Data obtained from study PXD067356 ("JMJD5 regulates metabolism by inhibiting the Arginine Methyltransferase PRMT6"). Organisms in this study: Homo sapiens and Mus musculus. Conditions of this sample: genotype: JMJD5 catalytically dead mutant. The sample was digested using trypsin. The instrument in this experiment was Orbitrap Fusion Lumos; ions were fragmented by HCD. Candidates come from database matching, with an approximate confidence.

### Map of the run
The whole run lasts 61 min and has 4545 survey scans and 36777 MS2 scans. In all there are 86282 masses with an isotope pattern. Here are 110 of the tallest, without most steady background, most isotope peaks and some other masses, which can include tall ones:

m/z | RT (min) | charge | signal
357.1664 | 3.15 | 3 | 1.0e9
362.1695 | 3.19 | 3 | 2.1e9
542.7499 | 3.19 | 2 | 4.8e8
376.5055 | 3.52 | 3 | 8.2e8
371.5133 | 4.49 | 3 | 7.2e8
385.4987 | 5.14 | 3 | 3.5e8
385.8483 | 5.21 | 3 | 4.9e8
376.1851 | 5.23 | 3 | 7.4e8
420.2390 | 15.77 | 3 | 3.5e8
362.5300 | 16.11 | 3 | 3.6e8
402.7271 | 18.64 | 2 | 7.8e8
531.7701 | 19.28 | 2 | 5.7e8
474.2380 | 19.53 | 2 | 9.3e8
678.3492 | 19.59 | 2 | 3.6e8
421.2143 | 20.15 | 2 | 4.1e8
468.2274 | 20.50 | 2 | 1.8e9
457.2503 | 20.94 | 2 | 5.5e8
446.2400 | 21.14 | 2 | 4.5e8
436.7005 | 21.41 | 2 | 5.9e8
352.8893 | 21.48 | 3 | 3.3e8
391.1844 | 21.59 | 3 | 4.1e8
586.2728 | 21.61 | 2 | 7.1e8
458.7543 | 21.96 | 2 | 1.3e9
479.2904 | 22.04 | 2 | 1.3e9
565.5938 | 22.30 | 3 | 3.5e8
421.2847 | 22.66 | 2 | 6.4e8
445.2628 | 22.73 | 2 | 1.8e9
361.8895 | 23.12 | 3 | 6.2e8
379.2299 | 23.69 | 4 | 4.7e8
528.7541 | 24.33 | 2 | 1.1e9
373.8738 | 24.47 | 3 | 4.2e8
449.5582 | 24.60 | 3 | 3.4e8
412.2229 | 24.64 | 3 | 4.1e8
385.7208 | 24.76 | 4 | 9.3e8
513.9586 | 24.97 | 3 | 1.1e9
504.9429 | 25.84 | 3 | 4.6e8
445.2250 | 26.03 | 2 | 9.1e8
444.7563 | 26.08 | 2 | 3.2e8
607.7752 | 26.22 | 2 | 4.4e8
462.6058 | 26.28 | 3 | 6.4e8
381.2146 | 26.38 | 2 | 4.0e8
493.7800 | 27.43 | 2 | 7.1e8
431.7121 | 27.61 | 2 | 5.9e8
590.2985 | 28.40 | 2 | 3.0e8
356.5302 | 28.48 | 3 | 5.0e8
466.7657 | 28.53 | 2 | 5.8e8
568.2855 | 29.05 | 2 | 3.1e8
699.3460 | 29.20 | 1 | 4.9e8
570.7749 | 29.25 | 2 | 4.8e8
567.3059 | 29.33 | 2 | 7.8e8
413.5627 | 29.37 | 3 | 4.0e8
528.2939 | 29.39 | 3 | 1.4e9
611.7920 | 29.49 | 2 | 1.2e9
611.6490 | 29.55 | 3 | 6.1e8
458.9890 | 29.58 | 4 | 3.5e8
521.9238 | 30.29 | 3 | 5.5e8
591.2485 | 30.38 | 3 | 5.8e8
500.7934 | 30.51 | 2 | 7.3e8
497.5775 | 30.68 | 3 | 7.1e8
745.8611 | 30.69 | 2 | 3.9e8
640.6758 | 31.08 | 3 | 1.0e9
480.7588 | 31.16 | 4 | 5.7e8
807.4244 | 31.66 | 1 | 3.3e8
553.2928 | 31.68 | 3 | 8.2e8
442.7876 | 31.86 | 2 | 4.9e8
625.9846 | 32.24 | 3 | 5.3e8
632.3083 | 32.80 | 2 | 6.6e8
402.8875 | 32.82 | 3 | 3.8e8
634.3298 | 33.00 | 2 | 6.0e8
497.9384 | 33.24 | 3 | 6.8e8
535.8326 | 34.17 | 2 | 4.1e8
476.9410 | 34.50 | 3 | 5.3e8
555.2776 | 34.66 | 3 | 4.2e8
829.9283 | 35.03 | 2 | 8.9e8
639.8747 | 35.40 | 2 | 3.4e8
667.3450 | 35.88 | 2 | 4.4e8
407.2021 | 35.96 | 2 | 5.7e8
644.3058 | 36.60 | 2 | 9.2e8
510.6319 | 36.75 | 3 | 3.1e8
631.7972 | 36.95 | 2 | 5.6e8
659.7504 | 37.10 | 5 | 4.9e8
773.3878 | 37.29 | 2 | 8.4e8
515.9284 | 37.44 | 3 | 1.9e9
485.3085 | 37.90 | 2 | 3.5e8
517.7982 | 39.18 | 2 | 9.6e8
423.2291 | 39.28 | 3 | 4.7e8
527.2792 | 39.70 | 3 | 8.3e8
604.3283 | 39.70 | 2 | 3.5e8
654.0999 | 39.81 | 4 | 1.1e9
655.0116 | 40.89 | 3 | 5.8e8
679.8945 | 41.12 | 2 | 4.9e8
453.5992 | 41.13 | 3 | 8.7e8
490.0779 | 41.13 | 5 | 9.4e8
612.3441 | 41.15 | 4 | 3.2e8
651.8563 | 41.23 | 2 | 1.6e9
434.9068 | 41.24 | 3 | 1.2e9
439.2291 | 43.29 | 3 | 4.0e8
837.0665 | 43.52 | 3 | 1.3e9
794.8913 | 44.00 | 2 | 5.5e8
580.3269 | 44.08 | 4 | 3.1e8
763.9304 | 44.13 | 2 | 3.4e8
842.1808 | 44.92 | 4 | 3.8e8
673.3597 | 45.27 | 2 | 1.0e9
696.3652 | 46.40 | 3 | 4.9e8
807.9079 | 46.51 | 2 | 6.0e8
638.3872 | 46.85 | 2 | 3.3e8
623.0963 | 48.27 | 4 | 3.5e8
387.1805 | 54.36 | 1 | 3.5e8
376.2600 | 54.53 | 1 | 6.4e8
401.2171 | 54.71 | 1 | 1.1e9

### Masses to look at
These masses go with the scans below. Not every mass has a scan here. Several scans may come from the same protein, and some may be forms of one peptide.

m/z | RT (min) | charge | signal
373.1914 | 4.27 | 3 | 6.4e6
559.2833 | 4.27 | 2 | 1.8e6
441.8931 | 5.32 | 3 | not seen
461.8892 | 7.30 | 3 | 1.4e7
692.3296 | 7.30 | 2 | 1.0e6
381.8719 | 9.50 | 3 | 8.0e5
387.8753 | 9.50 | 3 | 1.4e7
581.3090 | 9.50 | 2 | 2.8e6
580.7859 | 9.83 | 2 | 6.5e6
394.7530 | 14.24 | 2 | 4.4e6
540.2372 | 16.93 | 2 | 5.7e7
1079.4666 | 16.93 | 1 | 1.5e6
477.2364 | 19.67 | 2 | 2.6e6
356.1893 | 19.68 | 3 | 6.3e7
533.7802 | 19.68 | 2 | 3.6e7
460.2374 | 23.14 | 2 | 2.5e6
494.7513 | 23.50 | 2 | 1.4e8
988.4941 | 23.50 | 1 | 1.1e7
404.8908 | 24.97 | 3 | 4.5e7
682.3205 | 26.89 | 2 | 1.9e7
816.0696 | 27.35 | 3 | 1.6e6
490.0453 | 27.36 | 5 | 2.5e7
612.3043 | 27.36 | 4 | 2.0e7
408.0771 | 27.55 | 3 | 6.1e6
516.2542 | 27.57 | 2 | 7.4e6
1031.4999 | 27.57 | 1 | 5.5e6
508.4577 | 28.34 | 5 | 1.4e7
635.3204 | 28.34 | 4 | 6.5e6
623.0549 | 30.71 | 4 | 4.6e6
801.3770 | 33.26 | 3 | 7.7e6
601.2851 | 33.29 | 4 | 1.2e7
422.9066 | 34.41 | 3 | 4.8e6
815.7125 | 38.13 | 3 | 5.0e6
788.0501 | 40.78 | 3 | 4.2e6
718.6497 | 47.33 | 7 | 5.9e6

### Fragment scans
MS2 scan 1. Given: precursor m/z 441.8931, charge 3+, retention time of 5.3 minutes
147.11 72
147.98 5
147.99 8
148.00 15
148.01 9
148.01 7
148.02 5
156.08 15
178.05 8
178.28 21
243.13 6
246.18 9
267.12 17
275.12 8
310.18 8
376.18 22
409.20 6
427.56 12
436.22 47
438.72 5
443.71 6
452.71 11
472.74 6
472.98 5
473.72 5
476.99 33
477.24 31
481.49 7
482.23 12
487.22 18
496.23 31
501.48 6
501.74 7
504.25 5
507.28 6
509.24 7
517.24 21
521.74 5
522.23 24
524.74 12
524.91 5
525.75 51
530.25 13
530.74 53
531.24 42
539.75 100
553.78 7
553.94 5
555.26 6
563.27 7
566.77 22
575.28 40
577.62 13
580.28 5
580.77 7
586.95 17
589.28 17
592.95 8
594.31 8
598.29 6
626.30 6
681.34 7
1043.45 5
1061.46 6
Matches:
  TLDALSESSSSVK (65%)
Ion assignments: y1 147.11, y2 246.18, prec-NH3(3+) 436.22, y5 507.28, y6 594.31

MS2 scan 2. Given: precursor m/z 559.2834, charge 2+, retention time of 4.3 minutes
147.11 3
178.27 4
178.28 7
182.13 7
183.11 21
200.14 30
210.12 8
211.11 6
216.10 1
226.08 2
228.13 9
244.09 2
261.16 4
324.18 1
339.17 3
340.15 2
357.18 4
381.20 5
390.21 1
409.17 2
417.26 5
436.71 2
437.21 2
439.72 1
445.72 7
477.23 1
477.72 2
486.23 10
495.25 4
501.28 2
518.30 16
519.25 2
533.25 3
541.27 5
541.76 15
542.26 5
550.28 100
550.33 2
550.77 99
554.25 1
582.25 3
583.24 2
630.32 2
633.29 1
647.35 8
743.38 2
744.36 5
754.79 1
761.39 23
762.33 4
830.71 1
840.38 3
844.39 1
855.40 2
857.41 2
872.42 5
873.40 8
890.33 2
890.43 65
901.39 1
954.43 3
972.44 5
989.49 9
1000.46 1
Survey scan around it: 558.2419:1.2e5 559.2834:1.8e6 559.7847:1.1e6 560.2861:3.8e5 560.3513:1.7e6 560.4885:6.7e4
Matches:
  QVENETRNK (99%)
Ion assignments: y1 147.11, a2 200.14, b2-H2O 210.12, b2-NH3 211.11, EN-CO internal 216.10, EN-H2O internal 226.08, b2 228.13, EN internal 244.09, y2 261.16, y5(2+) 324.18, b3-H2O 339.17, b3-NH3 340.15, b3 357.18, y6(2+) 381.20, y3 417.26, y7-H2O(2+) 436.71, y7-NH3(2+) 437.21, y7(2+) 445.72, b8-H2O(2+) 477.23, b8-NH3(2+) 477.72, b8(2+) 486.23, y8(2+) 495.25, y4-NH3 501.28, y4 518.30, prec-H2O(2+) 550.28, prec-NH3(2+) 550.77, b5-H2O 582.25, b5-NH3 583.24, y5-NH3 630.32, y5 647.35, y6-H2O 743.38, y6-NH3 744.36, y6 761.39, b7-NH3 840.38, b7 857.41, y7-H2O 872.42, y7-NH3 873.40, y7 890.43, b8-NH3 954.43, y8 989.49

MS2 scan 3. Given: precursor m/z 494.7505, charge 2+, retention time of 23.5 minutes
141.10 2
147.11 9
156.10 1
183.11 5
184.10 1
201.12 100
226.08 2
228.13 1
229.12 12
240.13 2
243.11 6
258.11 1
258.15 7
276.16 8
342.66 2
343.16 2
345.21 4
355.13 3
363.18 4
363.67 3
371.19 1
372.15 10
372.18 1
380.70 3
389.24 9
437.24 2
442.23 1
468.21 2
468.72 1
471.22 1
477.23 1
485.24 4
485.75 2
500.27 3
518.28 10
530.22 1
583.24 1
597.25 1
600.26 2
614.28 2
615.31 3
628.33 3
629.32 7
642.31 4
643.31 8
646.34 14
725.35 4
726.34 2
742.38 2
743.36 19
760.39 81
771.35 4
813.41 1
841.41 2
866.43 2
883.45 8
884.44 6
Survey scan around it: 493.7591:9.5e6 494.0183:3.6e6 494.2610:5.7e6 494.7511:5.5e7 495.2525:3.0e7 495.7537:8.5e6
Matches:
  DLNQEIEK (99%)
Ion assignments: y1 147.11, a2 201.12, LN internal 228.13, b2 229.12, NQ internal 243.11, QE internal 258.11, y2-H2O 258.15, y2 276.16, b3 343.16, QEI internal 371.19, NQE internal 372.15, y6-NH3(2+) 372.18, y6(2+) 380.70, y3 389.24, y7(2+) 437.24, b4 471.22, LNQE internal 485.24, prec-H2O(2+) 485.75, y4-H2O 500.27, y4 518.28, b5-NH3 583.24, b5 600.26, y5-H2O 628.33, y5-NH3 629.32, y5 646.34, y6-H2O 742.38, y6-NH3 743.36, y6 760.39

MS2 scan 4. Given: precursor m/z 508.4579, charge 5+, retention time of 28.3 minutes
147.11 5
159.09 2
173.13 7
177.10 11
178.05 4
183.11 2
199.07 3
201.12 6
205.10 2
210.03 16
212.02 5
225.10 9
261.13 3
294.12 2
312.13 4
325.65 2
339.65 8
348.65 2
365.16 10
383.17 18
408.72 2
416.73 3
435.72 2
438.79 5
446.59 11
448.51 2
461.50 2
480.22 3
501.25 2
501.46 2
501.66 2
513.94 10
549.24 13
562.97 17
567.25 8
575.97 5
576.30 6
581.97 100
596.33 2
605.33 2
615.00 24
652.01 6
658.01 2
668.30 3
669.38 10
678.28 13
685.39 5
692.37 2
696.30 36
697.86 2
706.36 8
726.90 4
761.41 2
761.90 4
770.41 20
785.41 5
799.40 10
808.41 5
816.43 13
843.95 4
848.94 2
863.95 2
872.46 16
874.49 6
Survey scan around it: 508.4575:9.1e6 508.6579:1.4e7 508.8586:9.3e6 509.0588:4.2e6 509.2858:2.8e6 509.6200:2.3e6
Matches:
  SHSAPSEVGFSDARHVTVRNAWK (99%)
Ion assignments: y1 147.11, Imm-W 159.09, VT-CO internal 173.13, GF-CO internal 177.10, VT-H2O internal 183.11, VT internal 201.12, GF internal 205.10, b2 225.10, b3-H2O 294.12, b3 312.13, b7-H2O(2+) 339.65, b7(2+) 348.65, b4-H2O 365.16, b4 383.17, y11(3+) 446.59, b5 480.22, y13(3+) 513.94, b6-H2O 549.24, y14(3+) 562.97, b6 567.25, y15(3+) 581.97, y16(3+) 615.00, y17(3+) 658.01, a7 668.30, y11(2+) 669.38, b7-H2O 678.28, b7 696.30, y12(2+) 726.90, y13-H2O(2+) 761.41, y13-NH3(2+) 761.90, y13(2+) 770.41, y14(2+) 843.95, y15-NH3(2+) 863.95, y15(2+) 872.46, y7 874.49

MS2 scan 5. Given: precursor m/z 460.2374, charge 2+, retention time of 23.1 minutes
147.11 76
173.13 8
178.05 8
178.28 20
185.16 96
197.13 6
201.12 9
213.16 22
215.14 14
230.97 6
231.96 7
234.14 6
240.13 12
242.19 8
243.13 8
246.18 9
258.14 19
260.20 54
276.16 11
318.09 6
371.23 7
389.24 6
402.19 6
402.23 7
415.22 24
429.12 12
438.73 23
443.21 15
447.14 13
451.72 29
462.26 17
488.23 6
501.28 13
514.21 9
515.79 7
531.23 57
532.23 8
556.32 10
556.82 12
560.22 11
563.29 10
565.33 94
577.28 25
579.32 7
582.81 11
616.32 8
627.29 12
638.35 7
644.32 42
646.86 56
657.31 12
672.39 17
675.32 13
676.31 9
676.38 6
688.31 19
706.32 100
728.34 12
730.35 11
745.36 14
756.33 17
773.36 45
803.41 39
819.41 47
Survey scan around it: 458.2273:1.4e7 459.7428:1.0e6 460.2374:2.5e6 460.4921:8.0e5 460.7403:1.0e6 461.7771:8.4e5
Matches:
  (+43.01)-RMAELEK (80%)
Ion assignments: y1 147.11, y2-H2O 258.14, y2 276.16, y3 389.24, b3 402.19, prec-NH3(2+) 451.72, b4-NH3 514.21, b4 531.23, a5 616.32, b5-NH3 627.29, b5 644.32, a6 745.36, b6-NH3 756.33, b6 773.36

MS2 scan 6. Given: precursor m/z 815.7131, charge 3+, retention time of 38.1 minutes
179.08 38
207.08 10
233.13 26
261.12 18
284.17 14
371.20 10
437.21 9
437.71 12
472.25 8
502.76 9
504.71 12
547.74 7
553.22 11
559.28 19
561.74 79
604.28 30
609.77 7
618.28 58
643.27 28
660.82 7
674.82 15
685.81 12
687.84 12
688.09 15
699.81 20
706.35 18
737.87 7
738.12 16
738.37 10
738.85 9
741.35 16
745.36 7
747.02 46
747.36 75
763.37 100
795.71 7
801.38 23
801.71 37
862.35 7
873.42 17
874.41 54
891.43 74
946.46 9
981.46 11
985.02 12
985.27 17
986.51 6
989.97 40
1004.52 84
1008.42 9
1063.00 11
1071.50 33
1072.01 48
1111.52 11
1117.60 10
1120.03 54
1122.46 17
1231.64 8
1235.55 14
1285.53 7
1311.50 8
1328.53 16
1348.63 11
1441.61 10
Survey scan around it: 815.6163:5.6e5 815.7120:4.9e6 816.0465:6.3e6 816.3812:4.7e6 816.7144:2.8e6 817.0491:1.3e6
Matches:
  (+43.01)-YPYSC(+57.02)RSQENILQGFSTSHK (90%)
Ion assignments: a1 179.08, b1 207.08, PY-CO internal 233.13, PY internal 261.12, y2 284.17, y3 371.20, y8-H2O(2+) 437.21, y8-NH3(2+) 437.71, y4 472.25, y9(2+) 502.76, y5 559.28, y6 706.35, y7-H2O 745.36, y19(3+) 747.02, y19(3+) isotope 747.36, y7 763.37, y8-H2O 873.42, y8-NH3 874.41, y8 891.43, y16(2+) 946.46, y17-NH3(2+) 981.46, y9-H2O 986.51, y17(2+) 989.97, y9 1004.52, y18-NH3(2+) 1063.00, y18(2+) 1071.50, y18(2+) isotope 1072.01, y19-NH3(2+) 1111.52, y10 1117.60, y19(2+) 1120.03, y11 1231.64, b10-NH3 1311.50, b10 1328.53, b11 1441.61

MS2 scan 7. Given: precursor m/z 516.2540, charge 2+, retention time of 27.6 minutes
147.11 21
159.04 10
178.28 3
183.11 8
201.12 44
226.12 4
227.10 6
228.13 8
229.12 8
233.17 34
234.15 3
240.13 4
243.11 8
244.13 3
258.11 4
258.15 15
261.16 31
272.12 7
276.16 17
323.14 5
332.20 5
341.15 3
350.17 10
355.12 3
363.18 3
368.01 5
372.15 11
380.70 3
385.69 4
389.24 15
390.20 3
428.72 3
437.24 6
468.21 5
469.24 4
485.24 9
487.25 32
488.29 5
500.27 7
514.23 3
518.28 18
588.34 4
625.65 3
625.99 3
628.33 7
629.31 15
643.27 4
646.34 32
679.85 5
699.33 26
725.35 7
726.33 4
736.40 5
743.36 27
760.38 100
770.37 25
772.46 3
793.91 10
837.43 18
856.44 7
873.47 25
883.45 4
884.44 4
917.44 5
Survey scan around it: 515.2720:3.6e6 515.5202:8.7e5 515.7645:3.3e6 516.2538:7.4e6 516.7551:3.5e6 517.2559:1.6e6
Against scan 3, this peptide measures about 43.01 Da heavier. Recurring here: scan 3's y1, y2, y3, y4, y5, y6, y6(2+) and y7(2+). Shifted by that mass: that scan's b2 to 272.12, b4 to 514.23, b5 to 643.27.
Matches:
  (+43.01)-DLNQEIEK (90%)
Ion assignments: y1 147.11, b1 159.04, LN internal 228.13, NQ internal 243.11, a2 244.13, QE internal 258.11, y2-H2O 258.15, b2 272.12, y2 276.16, NQE internal 372.15, y6(2+) 380.70, y3 389.24, y7-NH3(2+) 428.72, y7(2+) 437.24, LNQE internal 485.24, y4-H2O 500.27, b4 514.23, y4 518.28, y5-H2O 628.33, y5-NH3 629.31, b5 643.27, y5 646.34, y6-NH3 743.36, y6 760.38, y7-NH3 856.44, y7 873.47

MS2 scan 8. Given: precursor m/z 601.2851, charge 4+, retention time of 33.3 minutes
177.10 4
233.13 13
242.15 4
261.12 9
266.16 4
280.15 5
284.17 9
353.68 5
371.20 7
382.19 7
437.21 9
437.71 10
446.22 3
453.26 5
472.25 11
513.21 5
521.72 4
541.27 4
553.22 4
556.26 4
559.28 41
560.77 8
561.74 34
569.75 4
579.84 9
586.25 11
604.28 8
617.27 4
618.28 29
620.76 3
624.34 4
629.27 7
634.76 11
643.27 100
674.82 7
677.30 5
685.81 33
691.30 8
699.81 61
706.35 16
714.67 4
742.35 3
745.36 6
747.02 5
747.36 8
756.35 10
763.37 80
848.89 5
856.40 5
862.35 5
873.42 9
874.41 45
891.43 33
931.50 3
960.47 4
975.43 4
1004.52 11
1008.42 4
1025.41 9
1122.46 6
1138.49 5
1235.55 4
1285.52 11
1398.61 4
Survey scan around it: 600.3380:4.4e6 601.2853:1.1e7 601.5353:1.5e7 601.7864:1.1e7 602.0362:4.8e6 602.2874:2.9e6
Compared with scan 6, the neutral mass is about 43.01 Da lighter. Shared peaks include scan 6's y3, y4, y5, y6, y7, y8, y9 and y19(3+). Moved by the same mass: that scan's b10 to 1285.52, b11 to 1398.61.
Matches:
  YPYSC(+57.02)RSQENILQGFSTSHK (99%)
Ion assignments: y3-H2O(2+) 177.10, a2 233.13, LQ internal 242.15, b2 261.12, y2-H2O 266.16, y5(2+) 280.15, y2 284.17, y6(2+) 353.68, y3 371.20, y7(2+) 382.19, y8-H2O(2+) 437.21, y8-NH3(2+) 437.71, y8(2+) 446.22, y4 472.25, b8-NH3(2+) 513.21, b8(2+) 521.72, y5-H2O 541.27, y5 559.28, b9(2+) 586.25, b10-NH3(2+) 634.76, b10(2+) 643.27, b11-NH3(2+) 691.30, b11(2+) 699.81, y6 706.35, y18(3+) 714.67, y7-H2O 745.36, y19(3+) 747.02, y19(3+) isotope 747.36, b12(2+) 756.35, y7 763.37, b14(2+) 848.89, y8-H2O 873.42, y8-NH3 874.41, y8 891.43, y9 1004.52, b8-NH3 1025.41, b10 1285.52, b11 1398.61

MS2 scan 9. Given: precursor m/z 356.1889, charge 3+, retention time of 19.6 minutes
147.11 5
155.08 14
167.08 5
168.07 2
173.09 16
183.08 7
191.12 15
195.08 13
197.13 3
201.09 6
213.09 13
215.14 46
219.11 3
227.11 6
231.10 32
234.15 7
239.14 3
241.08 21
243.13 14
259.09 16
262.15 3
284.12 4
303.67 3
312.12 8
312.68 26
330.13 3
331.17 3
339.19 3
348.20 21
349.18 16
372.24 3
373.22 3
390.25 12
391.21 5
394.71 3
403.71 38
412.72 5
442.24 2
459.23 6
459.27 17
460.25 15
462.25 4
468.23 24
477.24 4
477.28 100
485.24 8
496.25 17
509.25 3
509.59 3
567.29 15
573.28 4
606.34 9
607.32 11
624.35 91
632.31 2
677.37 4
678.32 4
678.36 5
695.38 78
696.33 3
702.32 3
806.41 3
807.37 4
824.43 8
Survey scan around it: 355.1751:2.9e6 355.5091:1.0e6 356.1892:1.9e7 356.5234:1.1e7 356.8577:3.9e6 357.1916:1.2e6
Matches:
  LEEAFSRSK (99%)
Ion assignments: y1 147.11, EA-CO internal 173.09, EA-H2O internal 183.08, AF-CO internal 191.12, EA internal 201.09, a2 215.14, AF internal 219.11, EE-CO internal 231.10, y2 234.15, y4(2+) 239.14, EE-H2O internal 241.08, b2 243.13, EE internal 259.09, y5-H2O(2+) 303.67, EEA-H2O internal 312.12, y5(2+) 312.68, EEA internal 330.13, SRS internal 331.17, y6-H2O(2+) 339.19, y6(2+) 348.20, y3-H2O 372.24, y3-NH3 373.22, y3 390.25, FSR internal 391.21, y7-H2O(2+) 403.71, y7(2+) 412.72, y4-H2O 459.27, y4-NH3 460.25, AFSR internal 462.25, y8-H2O(2+) 468.23, y8(2+) 477.24, y4 477.28, y5-H2O 606.34, y5-NH3 607.32, y5 624.35, y6-H2O 677.37, y6-NH3 678.36, y6 695.38, y7-H2O 806.41, y7 824.43

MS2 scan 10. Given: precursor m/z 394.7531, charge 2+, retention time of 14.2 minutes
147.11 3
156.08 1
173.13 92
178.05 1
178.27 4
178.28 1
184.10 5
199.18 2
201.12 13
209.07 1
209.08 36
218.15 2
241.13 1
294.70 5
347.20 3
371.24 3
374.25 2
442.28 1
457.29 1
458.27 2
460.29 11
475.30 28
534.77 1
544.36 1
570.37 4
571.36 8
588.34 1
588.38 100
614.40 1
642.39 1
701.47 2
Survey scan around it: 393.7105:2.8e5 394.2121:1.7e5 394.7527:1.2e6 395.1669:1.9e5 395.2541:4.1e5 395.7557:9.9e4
Matches:
  SIITRAK (99%)
Ion assignments: y1 147.11, a2 173.13, b2 201.12, y2 218.15, y5(2+) 294.70, ITR internal 371.24, y3 374.25, ITRA internal 442.28, y4-H2O 457.29, y4-NH3 458.27, y4 475.30, y5-H2O 570.37, b5 571.36, y5 588.38, a6 614.40, b6 642.39, y6 701.47

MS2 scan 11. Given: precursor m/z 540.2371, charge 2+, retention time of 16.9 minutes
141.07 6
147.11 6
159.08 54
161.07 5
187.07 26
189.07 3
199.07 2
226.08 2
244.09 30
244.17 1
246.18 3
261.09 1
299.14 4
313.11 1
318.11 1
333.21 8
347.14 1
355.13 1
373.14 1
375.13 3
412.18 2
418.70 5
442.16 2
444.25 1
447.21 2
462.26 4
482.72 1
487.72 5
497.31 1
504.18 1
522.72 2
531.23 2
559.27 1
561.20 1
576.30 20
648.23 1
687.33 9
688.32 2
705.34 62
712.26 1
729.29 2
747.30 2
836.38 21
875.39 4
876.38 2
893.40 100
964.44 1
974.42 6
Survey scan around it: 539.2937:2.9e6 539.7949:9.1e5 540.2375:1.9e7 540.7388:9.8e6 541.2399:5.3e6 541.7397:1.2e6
Matches:
  DAGMENESVK (99%)
Ion assignments: y1 147.11, a2 159.08, GM-CO internal 161.07, b2 187.07, GM internal 189.07, b3-H2O 226.08, b3 244.09, y2 246.18, ME internal 261.09, GME internal 318.11, y3 333.21, a4 347.14, ENE-H2O internal 355.13, ENE internal 373.14, b4 375.13, y7(2+) 418.70, y4-H2O 444.25, y8(2+) 447.21, y4 462.26, y9(2+) 482.72, b5 504.18, prec-H2O(2+) 531.23, y5-NH3 559.27, y5 576.30, y6-H2O 687.33, y6-NH3 688.32, y6 705.34, y7 836.38, y8-H2O 875.39, y8-NH3 876.38, y8 893.40, y9 964.44

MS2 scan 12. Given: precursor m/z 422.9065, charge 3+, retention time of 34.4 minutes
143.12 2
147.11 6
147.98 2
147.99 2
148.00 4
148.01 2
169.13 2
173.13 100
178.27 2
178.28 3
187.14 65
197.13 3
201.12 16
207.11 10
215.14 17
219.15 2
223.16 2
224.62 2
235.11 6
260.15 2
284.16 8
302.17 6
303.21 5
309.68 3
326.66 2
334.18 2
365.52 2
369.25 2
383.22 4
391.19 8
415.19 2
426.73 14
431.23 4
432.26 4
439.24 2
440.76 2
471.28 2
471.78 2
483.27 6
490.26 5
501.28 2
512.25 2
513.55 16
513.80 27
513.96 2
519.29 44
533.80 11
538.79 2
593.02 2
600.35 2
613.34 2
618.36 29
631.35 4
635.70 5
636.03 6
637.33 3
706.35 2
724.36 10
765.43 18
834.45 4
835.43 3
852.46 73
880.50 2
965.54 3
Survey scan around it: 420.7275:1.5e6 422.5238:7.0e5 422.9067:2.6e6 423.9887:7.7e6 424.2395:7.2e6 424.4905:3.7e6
Matches:
  SLTLSFVSERK (99%)
Ion assignments: y1 147.11, a2 173.13, LT-CO internal 187.14, LT-H2O internal 197.13, b2 201.12, SF-CO internal 207.11, LT internal 215.14, SF internal 235.11, y4(2+) 260.15, b3-H2O 284.16, b3 302.17, y2 303.21, y5(2+) 309.68, SFV internal 334.18, y6(2+) 383.22, y7(2+) 426.73, y3 432.26, y8(2+) 483.27, y4-H2O 501.28, y4 519.29, y9(2+) 533.80, y5-H2O 600.35, y5 618.36, b6-H2O 631.35, y6 765.43, y7-H2O 834.45, y7-NH3 835.43, y7 852.46, y8 965.54

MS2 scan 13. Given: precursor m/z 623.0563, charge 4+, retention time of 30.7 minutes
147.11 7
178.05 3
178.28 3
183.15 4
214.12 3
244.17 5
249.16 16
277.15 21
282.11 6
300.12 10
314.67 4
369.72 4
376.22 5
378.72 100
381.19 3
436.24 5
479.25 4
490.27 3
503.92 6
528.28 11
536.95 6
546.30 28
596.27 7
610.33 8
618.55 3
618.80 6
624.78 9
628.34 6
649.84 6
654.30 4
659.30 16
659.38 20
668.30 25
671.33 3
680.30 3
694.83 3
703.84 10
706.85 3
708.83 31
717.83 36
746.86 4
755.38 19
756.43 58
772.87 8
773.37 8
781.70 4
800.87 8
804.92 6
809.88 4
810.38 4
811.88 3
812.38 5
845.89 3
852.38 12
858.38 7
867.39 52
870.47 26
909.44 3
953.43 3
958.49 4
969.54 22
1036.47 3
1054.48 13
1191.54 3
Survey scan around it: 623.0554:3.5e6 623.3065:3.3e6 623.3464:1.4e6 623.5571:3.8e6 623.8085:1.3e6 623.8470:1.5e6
Matches:
  (+43.01)-TTRTFSDTTHGSVPSDPLGRADK (65%)
Ion assignments: y1 147.11, PSD-H2O internal 282.11, PSD internal 300.12, y7-H2O(2+) 369.72, y7(2+) 378.72, HGSV internal 381.19, y8(2+) 436.24, y14(3+) 479.25, y10(2+) 528.28, y5 546.30, b10(2+) 596.27, PLGRAD internal 610.33, prec-H2O(4+) 618.55, prec-NH3(4+) 618.80, b11(2+) 624.78, y13(2+) 649.84, b12-H2O(2+) 659.30, y6 659.38, b12(2+) 668.30, b13-H2O(2+) 708.83, b13(2+) 717.83, y7 756.43, b22(3+) 781.70, b15-H2O(2+) 800.87, b15(2+) 809.88, b15(2+) isotope 810.38, b7 852.38, b16-H2O(2+) 858.38, b16(2+) 867.39, b8 953.43, y9 958.49, b9-H2O 1036.47, b9 1054.48, b10 1191.54

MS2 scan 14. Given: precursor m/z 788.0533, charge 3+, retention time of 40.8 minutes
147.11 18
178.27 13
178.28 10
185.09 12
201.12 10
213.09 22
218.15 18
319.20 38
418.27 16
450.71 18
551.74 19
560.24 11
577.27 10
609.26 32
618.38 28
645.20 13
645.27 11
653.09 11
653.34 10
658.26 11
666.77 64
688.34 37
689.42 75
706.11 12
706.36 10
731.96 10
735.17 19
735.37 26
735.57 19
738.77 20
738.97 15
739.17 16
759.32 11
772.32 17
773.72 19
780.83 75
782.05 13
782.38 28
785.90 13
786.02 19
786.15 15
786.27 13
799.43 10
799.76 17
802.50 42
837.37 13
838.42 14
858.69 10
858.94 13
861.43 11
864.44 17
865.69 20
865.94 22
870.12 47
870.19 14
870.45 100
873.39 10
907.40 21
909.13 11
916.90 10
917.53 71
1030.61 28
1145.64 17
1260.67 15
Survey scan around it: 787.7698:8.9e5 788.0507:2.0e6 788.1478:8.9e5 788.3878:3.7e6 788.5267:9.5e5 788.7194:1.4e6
Matches:
  (+43.01)-SSGREKPDSDDDLDIASLVTAK (75%)
Ion assignments: y1 147.11, PD-CO internal 185.09, y2-NH3 201.12, PD internal 213.09, y2 218.15, y3 319.20, y4 418.27, b8(2+) 450.71, b10(2+) 551.74, b5 560.24, b11(2+) 609.26, y6 618.38, PDSDDD internal 645.20, b12-NH3(2+) 658.26, b12(2+) 666.77, b6 688.34, y7 689.42, b14-NH3(2+) 772.32, b14(2+) 780.83, prec-H2O(3+) 782.05, prec-NH3(3+) 782.38, y8 802.50, b15(2+) 837.37, b17-H2O(2+) 907.40, y9 917.53, y10 1030.61, y11 1145.64, y12 1260.67

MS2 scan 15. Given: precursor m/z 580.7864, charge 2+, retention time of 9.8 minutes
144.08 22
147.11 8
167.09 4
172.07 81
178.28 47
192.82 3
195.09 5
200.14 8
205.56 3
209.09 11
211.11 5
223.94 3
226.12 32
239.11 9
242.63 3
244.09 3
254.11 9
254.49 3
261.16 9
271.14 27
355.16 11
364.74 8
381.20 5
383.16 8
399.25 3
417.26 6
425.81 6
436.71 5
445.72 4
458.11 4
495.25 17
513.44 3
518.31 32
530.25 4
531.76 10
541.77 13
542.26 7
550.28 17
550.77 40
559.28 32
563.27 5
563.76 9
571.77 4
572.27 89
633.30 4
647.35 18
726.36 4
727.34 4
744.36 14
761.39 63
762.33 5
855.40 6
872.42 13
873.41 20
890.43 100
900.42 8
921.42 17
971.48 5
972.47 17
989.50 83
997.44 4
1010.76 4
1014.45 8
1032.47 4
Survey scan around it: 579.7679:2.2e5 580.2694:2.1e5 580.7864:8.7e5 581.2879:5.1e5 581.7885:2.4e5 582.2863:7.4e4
Relative to scan 2, this peptide measures about 43.01 Da heavier. The peaks in common include scan 2's y4, y5, y6, y6(2+), y7, y7(2+), y8 and y8(2+). Moved by the same mass: that scan's b2 to 271.14, b7 to 900.42.
Matches:
  (+43.01)-QVENETRNK (80%)
Ion assignments: a1 144.08, y1 147.11, b1 172.07, EN internal 244.09, b2-NH3 254.11, y2 261.16, b2 271.14, y6(2+) 381.20, b3-NH3 383.16, y3-H2O 399.25, y3 417.26, y7-H2O(2+) 436.71, y7(2+) 445.72, y8(2+) 495.25, y4 518.31, prec-NH3(2+) 572.27, y5 647.35, y6-NH3 744.36, y6 761.39, y7-H2O 872.42, y7-NH3 873.41, y7 890.43, b7 900.42, y8-NH3 972.47, y8 989.50, b8-NH3 997.44, b8 1014.45

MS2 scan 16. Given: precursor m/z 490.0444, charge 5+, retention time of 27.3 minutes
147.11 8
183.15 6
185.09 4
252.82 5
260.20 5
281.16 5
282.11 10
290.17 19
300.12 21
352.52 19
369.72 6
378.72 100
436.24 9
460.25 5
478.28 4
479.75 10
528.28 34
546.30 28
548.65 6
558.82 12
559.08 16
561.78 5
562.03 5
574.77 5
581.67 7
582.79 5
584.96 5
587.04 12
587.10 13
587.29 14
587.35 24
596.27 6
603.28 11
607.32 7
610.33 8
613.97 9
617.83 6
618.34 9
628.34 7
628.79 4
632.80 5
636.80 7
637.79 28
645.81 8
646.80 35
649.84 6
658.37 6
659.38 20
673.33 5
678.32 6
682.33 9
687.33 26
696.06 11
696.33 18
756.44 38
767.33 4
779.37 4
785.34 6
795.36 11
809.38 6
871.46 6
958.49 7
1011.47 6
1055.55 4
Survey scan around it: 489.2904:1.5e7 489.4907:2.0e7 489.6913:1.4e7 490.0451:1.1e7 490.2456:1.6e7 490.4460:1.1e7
Matches:
  TTRTFSDTTHGSVPSDPLGRADK (99%)
Ion assignments: y1 147.11, b2-H2O 185.09, y7(3+) 252.82, PSD-H2O internal 282.11, PSD internal 300.12, y10(3+) 352.52, y7-H2O(2+) 369.72, y7(2+) 378.72, y8(2+) 436.24, b4 460.25, y9(2+) 479.75, y10(2+) 528.28, y5 546.30, b10(2+) 574.77, y17(3+) 584.96, b11(2+) 603.28, b5 607.32, PLGRAD internal 610.33, y18(3+) 613.97, b12-H2O(2+) 637.79, b12(2+) 646.80, y13(2+) 649.84, y6 659.38, b13-H2O(2+) 687.33, b13(2+) 696.33, y7 756.44, b15-H2O(2+) 779.37, b7 809.38, y8 871.46, y9 958.49, b9 1011.47, y10 1055.55

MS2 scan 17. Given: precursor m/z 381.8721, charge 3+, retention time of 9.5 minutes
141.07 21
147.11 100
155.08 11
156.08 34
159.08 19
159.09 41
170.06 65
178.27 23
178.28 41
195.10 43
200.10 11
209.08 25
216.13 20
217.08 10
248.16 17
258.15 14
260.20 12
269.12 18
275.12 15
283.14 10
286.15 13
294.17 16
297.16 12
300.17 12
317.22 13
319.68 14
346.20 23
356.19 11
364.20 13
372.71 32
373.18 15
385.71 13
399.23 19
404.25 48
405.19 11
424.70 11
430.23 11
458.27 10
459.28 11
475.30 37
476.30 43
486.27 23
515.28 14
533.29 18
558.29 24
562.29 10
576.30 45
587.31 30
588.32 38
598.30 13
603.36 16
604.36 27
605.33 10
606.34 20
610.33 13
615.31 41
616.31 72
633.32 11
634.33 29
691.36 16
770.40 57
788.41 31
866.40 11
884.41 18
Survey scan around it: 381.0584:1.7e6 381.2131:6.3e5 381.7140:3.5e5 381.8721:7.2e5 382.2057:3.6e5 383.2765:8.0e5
Matches:
  GTS(-18.01)KPGTESGLK (70%)
  GT(-18.01)SKPGTESGLK (10%)
  GTSKPGT(-18.01)ESGLK (5%)
Ion assignments for the leading candidate: b2-H2O 141.07, y1 147.11, b2 159.08, a3 200.10, y5-H2O(2+) 258.15, y2 260.20, b7-H2O(2+) 297.16, y3 317.22, b4 356.19, y8-H2O(2+) 385.71, y4 404.25, b9-H2O(2+) 405.19, y5-H2O 515.28, y5 533.29, y7 691.36, y8-H2O 770.40, y8 788.41, b10-H2O 866.40, b10 884.41

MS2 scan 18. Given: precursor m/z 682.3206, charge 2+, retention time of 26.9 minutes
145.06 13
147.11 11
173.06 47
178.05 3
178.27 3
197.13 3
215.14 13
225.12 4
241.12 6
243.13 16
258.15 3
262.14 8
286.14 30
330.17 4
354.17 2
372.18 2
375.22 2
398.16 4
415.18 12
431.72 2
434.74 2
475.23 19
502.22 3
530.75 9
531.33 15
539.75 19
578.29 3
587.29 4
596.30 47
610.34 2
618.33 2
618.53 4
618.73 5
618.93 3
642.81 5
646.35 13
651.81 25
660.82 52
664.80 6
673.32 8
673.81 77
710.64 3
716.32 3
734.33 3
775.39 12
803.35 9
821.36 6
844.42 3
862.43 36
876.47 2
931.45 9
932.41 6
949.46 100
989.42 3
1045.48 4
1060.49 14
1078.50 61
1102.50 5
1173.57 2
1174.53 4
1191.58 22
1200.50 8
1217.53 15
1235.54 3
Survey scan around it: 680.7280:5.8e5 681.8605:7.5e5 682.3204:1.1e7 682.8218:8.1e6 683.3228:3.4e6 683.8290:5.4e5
Matches:
  (+43.01)-ELESSEDRLDK (90%)
Ion assignments: a1 145.06, y1 147.11, b1 173.06, LE-CO internal 215.14, LE-H2O internal 225.12, LE internal 243.13, a2 258.15, y2 262.14, b2 286.14, LES internal 330.17, y3 375.22, b3 415.18, y7(2+) 431.72, y8(2+) 475.23, b4 502.22, y9-H2O(2+) 530.75, y4 531.33, y9(2+) 539.75, y10-H2O(2+) 587.29, y10(2+) 596.30, y5 646.35, prec-H2O(2+) 673.32, prec-NH3(2+) 673.81, y6 775.39, y7-H2O 844.42, y7 862.43, y8-H2O 931.45, y8 949.46, b8 989.42, y9-H2O 1060.49, y9 1078.50, b9 1102.50, y10-H2O 1173.57, y10 1191.58, b10-NH3 1200.50, b10 1217.53

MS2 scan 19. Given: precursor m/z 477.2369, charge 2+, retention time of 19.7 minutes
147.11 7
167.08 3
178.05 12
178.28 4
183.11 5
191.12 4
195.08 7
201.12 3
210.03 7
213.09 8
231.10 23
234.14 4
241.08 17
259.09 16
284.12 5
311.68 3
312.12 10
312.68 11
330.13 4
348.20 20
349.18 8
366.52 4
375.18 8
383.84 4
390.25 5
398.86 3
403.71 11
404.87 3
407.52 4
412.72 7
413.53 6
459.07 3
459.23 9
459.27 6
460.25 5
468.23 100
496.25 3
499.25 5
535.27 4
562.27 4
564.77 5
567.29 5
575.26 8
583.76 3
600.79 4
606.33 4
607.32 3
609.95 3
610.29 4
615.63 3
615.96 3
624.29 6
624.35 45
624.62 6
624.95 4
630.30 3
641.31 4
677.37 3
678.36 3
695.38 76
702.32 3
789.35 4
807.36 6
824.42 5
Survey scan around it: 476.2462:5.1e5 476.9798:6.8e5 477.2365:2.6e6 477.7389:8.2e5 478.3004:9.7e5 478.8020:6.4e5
Against scan 9, the neutral mass is about 113.09 Da lighter. The two peak together, so the shorter may have broken off the longer in the ion source. The peaks in common include scan 9's y2, y3, y5, y5(2+), y6, y6(2+), y7 and y7(2+).
Matches:
  EEAFSRSK (99%)
Ion assignments: y1 147.11, a2 231.10, y2 234.14, b2-H2O 241.08, b2 259.09, b3-H2O 312.12, y5(2+) 312.68, b3 330.13, y6(2+) 348.20, y3 390.25, y7-H2O(2+) 403.71, y7(2+) 412.72, y4-H2O 459.27, y4-NH3 460.25, prec-H2O(2+) 468.23, y5-H2O 606.33, y5-NH3 607.32, y5 624.35, y6-H2O 677.37, y6-NH3 678.36, y6 695.38, b6-H2O 702.32, b7-H2O 789.35, b7 807.36, y7 824.42

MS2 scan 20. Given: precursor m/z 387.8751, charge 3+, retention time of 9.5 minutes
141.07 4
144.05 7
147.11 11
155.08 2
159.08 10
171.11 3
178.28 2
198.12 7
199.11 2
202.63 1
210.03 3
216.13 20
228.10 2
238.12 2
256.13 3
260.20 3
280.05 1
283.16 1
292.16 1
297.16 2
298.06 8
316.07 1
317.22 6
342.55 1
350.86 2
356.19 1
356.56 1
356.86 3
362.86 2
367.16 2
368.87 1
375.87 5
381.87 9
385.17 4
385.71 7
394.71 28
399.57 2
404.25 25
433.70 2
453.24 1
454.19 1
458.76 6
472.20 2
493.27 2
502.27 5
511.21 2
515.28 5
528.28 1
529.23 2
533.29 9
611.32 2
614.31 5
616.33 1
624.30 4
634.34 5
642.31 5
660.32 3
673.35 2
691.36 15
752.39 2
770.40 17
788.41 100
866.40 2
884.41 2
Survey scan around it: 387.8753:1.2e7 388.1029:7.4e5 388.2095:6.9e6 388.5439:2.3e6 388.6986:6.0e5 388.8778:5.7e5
Matches:
  GTSKPGTESGLK (99%)
Ion assignments: b2-H2O 141.07, y1 147.11, PG internal 155.08, b2 159.08, GL internal 171.11, SK-H2O internal 198.12, y4(2+) 202.63, SK internal 216.13, b3-H2O 228.10, b6-NH3(2+) 256.13, y2 260.20, y3 317.22, b4-H2O 356.19, y11(3+) 368.87, prec-H2O(3+) 381.87, PGTE internal 385.17, y8-H2O(2+) 385.71, y8(2+) 394.71, y4 404.25, b5-H2O 453.24, y9(2+) 458.76, PGTES internal 472.20, y10-H2O(2+) 493.27, y10(2+) 502.27, y5-H2O 515.28, b6 528.28, PGTESG internal 529.23, y5 533.29, b7-H2O 611.32, y6-H2O 616.33, y6 634.34, y7-H2O 673.35, y7 691.36, y8-H2O 770.40, y8 788.41, b10-H2O 884.41

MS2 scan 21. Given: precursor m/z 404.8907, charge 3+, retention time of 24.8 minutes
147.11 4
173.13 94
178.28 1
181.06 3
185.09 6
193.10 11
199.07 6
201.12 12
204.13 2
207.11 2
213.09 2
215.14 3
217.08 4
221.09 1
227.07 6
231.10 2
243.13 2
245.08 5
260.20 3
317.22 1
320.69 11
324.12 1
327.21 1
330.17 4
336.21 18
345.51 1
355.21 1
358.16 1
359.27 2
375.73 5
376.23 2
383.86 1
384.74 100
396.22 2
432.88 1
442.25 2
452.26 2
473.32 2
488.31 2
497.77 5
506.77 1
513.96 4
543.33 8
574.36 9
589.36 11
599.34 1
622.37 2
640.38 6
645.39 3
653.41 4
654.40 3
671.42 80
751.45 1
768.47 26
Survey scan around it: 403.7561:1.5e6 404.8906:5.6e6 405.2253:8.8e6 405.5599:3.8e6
Matches:
  SLEDPPTRIGK (99%)
Ion assignments: y1 147.11, a2 173.13, DP-CO internal 185.09, b2 201.12, y2 204.13, DP internal 213.09, LE-CO internal 215.14, ED-CO internal 217.08, ED-H2O internal 227.07, LE internal 243.13, ED internal 245.08, y3 317.22, y6-H2O(2+) 327.21, b3 330.17, y6(2+) 336.21, PTR internal 355.21, LED internal 358.16, y7-H2O(2+) 375.73, y7-NH3(2+) 376.23, y7(2+) 384.74, y8(2+) 442.25, PPTR internal 452.26, y4 473.32, y9-H2O(2+) 497.77, y9(2+) 506.77, y5 574.36, PPTRIG internal 622.37, y6-H2O 653.41, y6-NH3 654.40, y6 671.42, y7-NH3 751.45, y7 768.47

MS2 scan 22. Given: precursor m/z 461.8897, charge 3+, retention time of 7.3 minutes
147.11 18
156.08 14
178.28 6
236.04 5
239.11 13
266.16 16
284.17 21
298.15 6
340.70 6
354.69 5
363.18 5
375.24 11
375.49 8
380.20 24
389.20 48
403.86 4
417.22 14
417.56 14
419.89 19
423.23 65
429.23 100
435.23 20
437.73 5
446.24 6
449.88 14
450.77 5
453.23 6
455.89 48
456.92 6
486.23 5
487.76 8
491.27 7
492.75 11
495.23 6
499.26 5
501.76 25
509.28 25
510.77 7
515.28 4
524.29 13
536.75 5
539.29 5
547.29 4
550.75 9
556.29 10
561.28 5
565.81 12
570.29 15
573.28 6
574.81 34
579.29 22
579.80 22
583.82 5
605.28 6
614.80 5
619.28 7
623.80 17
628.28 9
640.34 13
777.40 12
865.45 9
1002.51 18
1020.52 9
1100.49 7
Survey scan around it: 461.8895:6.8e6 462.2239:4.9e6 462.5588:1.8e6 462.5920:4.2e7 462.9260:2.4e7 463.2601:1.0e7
Matches:
  HTARELS(+79.97)PQHK (99%)
Ion assignments: y1 147.11, b2 239.11, y2-H2O 266.16, y2 284.17, b5(2+) 298.15, b6(2+) 354.69, PQH internal 363.18, b7-H3PO4(2+) 389.20, prec-H3PO4(3+) 429.23, b8-H3PO4(2+) 437.73, prec-H2O(3+) 455.89, y4-H2O 491.27, b9-H3PO4(2+) 501.76, y4 509.28, y9-H3PO4(2+) 524.29, b9(2+) 550.75, b10-H3PO4(2+) 570.29, y9(2+) 573.28, y10-H3PO4(2+) 574.81, y10-H2O(2+) 614.80, b10(2+) 619.28, y10(2+) 623.80, b7-H3PO4 777.40, b9-H3PO4 1002.51, b9 1100.49

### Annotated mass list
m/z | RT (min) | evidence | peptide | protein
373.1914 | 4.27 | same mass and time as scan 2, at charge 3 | QVENETRNK | LUZP1
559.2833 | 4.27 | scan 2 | QVENETRNK | LUZP1
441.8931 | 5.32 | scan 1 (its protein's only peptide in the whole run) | TLDALSESSSSVK (uncertain) | C19orf44, if the peptide is right (rests on one peptide)
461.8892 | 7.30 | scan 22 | HTARELS(+79.97)PQHK | LUZP1
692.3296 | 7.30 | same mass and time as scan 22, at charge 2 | HTARELS(+79.97)PQHK | LUZP1
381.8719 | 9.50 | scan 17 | GTS(-18.01)KPGTESGLK (site uncertain) | LUZP1
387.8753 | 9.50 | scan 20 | GTSKPGTESGLK | LUZP1
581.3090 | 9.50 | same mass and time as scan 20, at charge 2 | GTSKPGTESGLK | LUZP1
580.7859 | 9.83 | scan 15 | (+43.01)-QVENETRNK (uncertain) | LUZP1, if the peptide is right
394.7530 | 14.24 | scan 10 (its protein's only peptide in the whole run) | SIITRAK | Stxbp4 (rests on one peptide)
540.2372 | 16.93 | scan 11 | DAGMENESVK | LUZP1
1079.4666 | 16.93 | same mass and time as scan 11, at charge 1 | DAGMENESVK | LUZP1
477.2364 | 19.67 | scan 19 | EEAFSRSK | LUZP1 (or a close relative)
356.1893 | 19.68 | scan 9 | LEEAFSRSK | LUZP1 (or a close relative)
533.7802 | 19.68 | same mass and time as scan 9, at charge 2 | LEEAFSRSK | LUZP1 (or a close relative)
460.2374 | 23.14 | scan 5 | (+43.01)-RMAELEK (uncertain) | LUZP1 (or a close relative), if the peptide is right
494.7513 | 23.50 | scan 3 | DLNQEIEK | LUZP1
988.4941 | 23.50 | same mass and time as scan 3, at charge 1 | DLNQEIEK | LUZP1
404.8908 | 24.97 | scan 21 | SLEDPPTRIGK | LUZP1
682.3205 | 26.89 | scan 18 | (+43.01)-ELESSEDRLDK | LUZP1
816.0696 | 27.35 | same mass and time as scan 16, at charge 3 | TTRTFSDTTHGSVPSDPLGRADK | LUZP1
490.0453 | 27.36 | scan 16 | TTRTFSDTTHGSVPSDPLGRADK | LUZP1
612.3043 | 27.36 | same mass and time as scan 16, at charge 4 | TTRTFSDTTHGSVPSDPLGRADK | LUZP1
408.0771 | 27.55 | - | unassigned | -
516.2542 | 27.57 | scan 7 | (+43.01)-DLNQEIEK | LUZP1
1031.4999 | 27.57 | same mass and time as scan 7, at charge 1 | (+43.01)-DLNQEIEK | LUZP1
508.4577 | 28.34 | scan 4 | SHSAPSEVGFSDARHVTVRNAWK | LUZP1
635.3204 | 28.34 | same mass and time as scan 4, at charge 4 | SHSAPSEVGFSDARHVTVRNAWK | LUZP1
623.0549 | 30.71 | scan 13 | (+43.01)-TTRTFSDTTHGSVPSDPLGRADK (uncertain) | LUZP1, if the peptide is right
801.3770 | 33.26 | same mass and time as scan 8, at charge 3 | YPYSC(+57.02)RSQENILQGFSTSHK | LUZP1
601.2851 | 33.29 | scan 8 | YPYSC(+57.02)RSQENILQGFSTSHK | LUZP1
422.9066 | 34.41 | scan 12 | SLTLSFVSERK | LUZP1
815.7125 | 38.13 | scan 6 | (+43.01)-YPYSC(+57.02)RSQENILQGFSTSHK | LUZP1
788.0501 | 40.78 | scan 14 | (+43.01)-SSGREKPDSDDDLDIASLVTAK (uncertain) | LUZP1, if the peptide is right
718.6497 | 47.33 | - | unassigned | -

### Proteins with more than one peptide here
- Scans 2, 3, 4, 6, 7, 8, 9, 11, 12, 16, 17, 18, 19, 20, 21 and 22: 13 peptides of Leucine zipper protein 1 (LUZP1, Q86V48). These scans cover residues 123-131, 164-174, 188-198, 266-274, 290-297, 388-398, 490-501, 507-529, 605-624, 710-719, 903-925 and 932-942 of its 1076 residues. 2 of the peptides could also come from a close relative. Scans 5, 13, 14 and 15 may belong here too.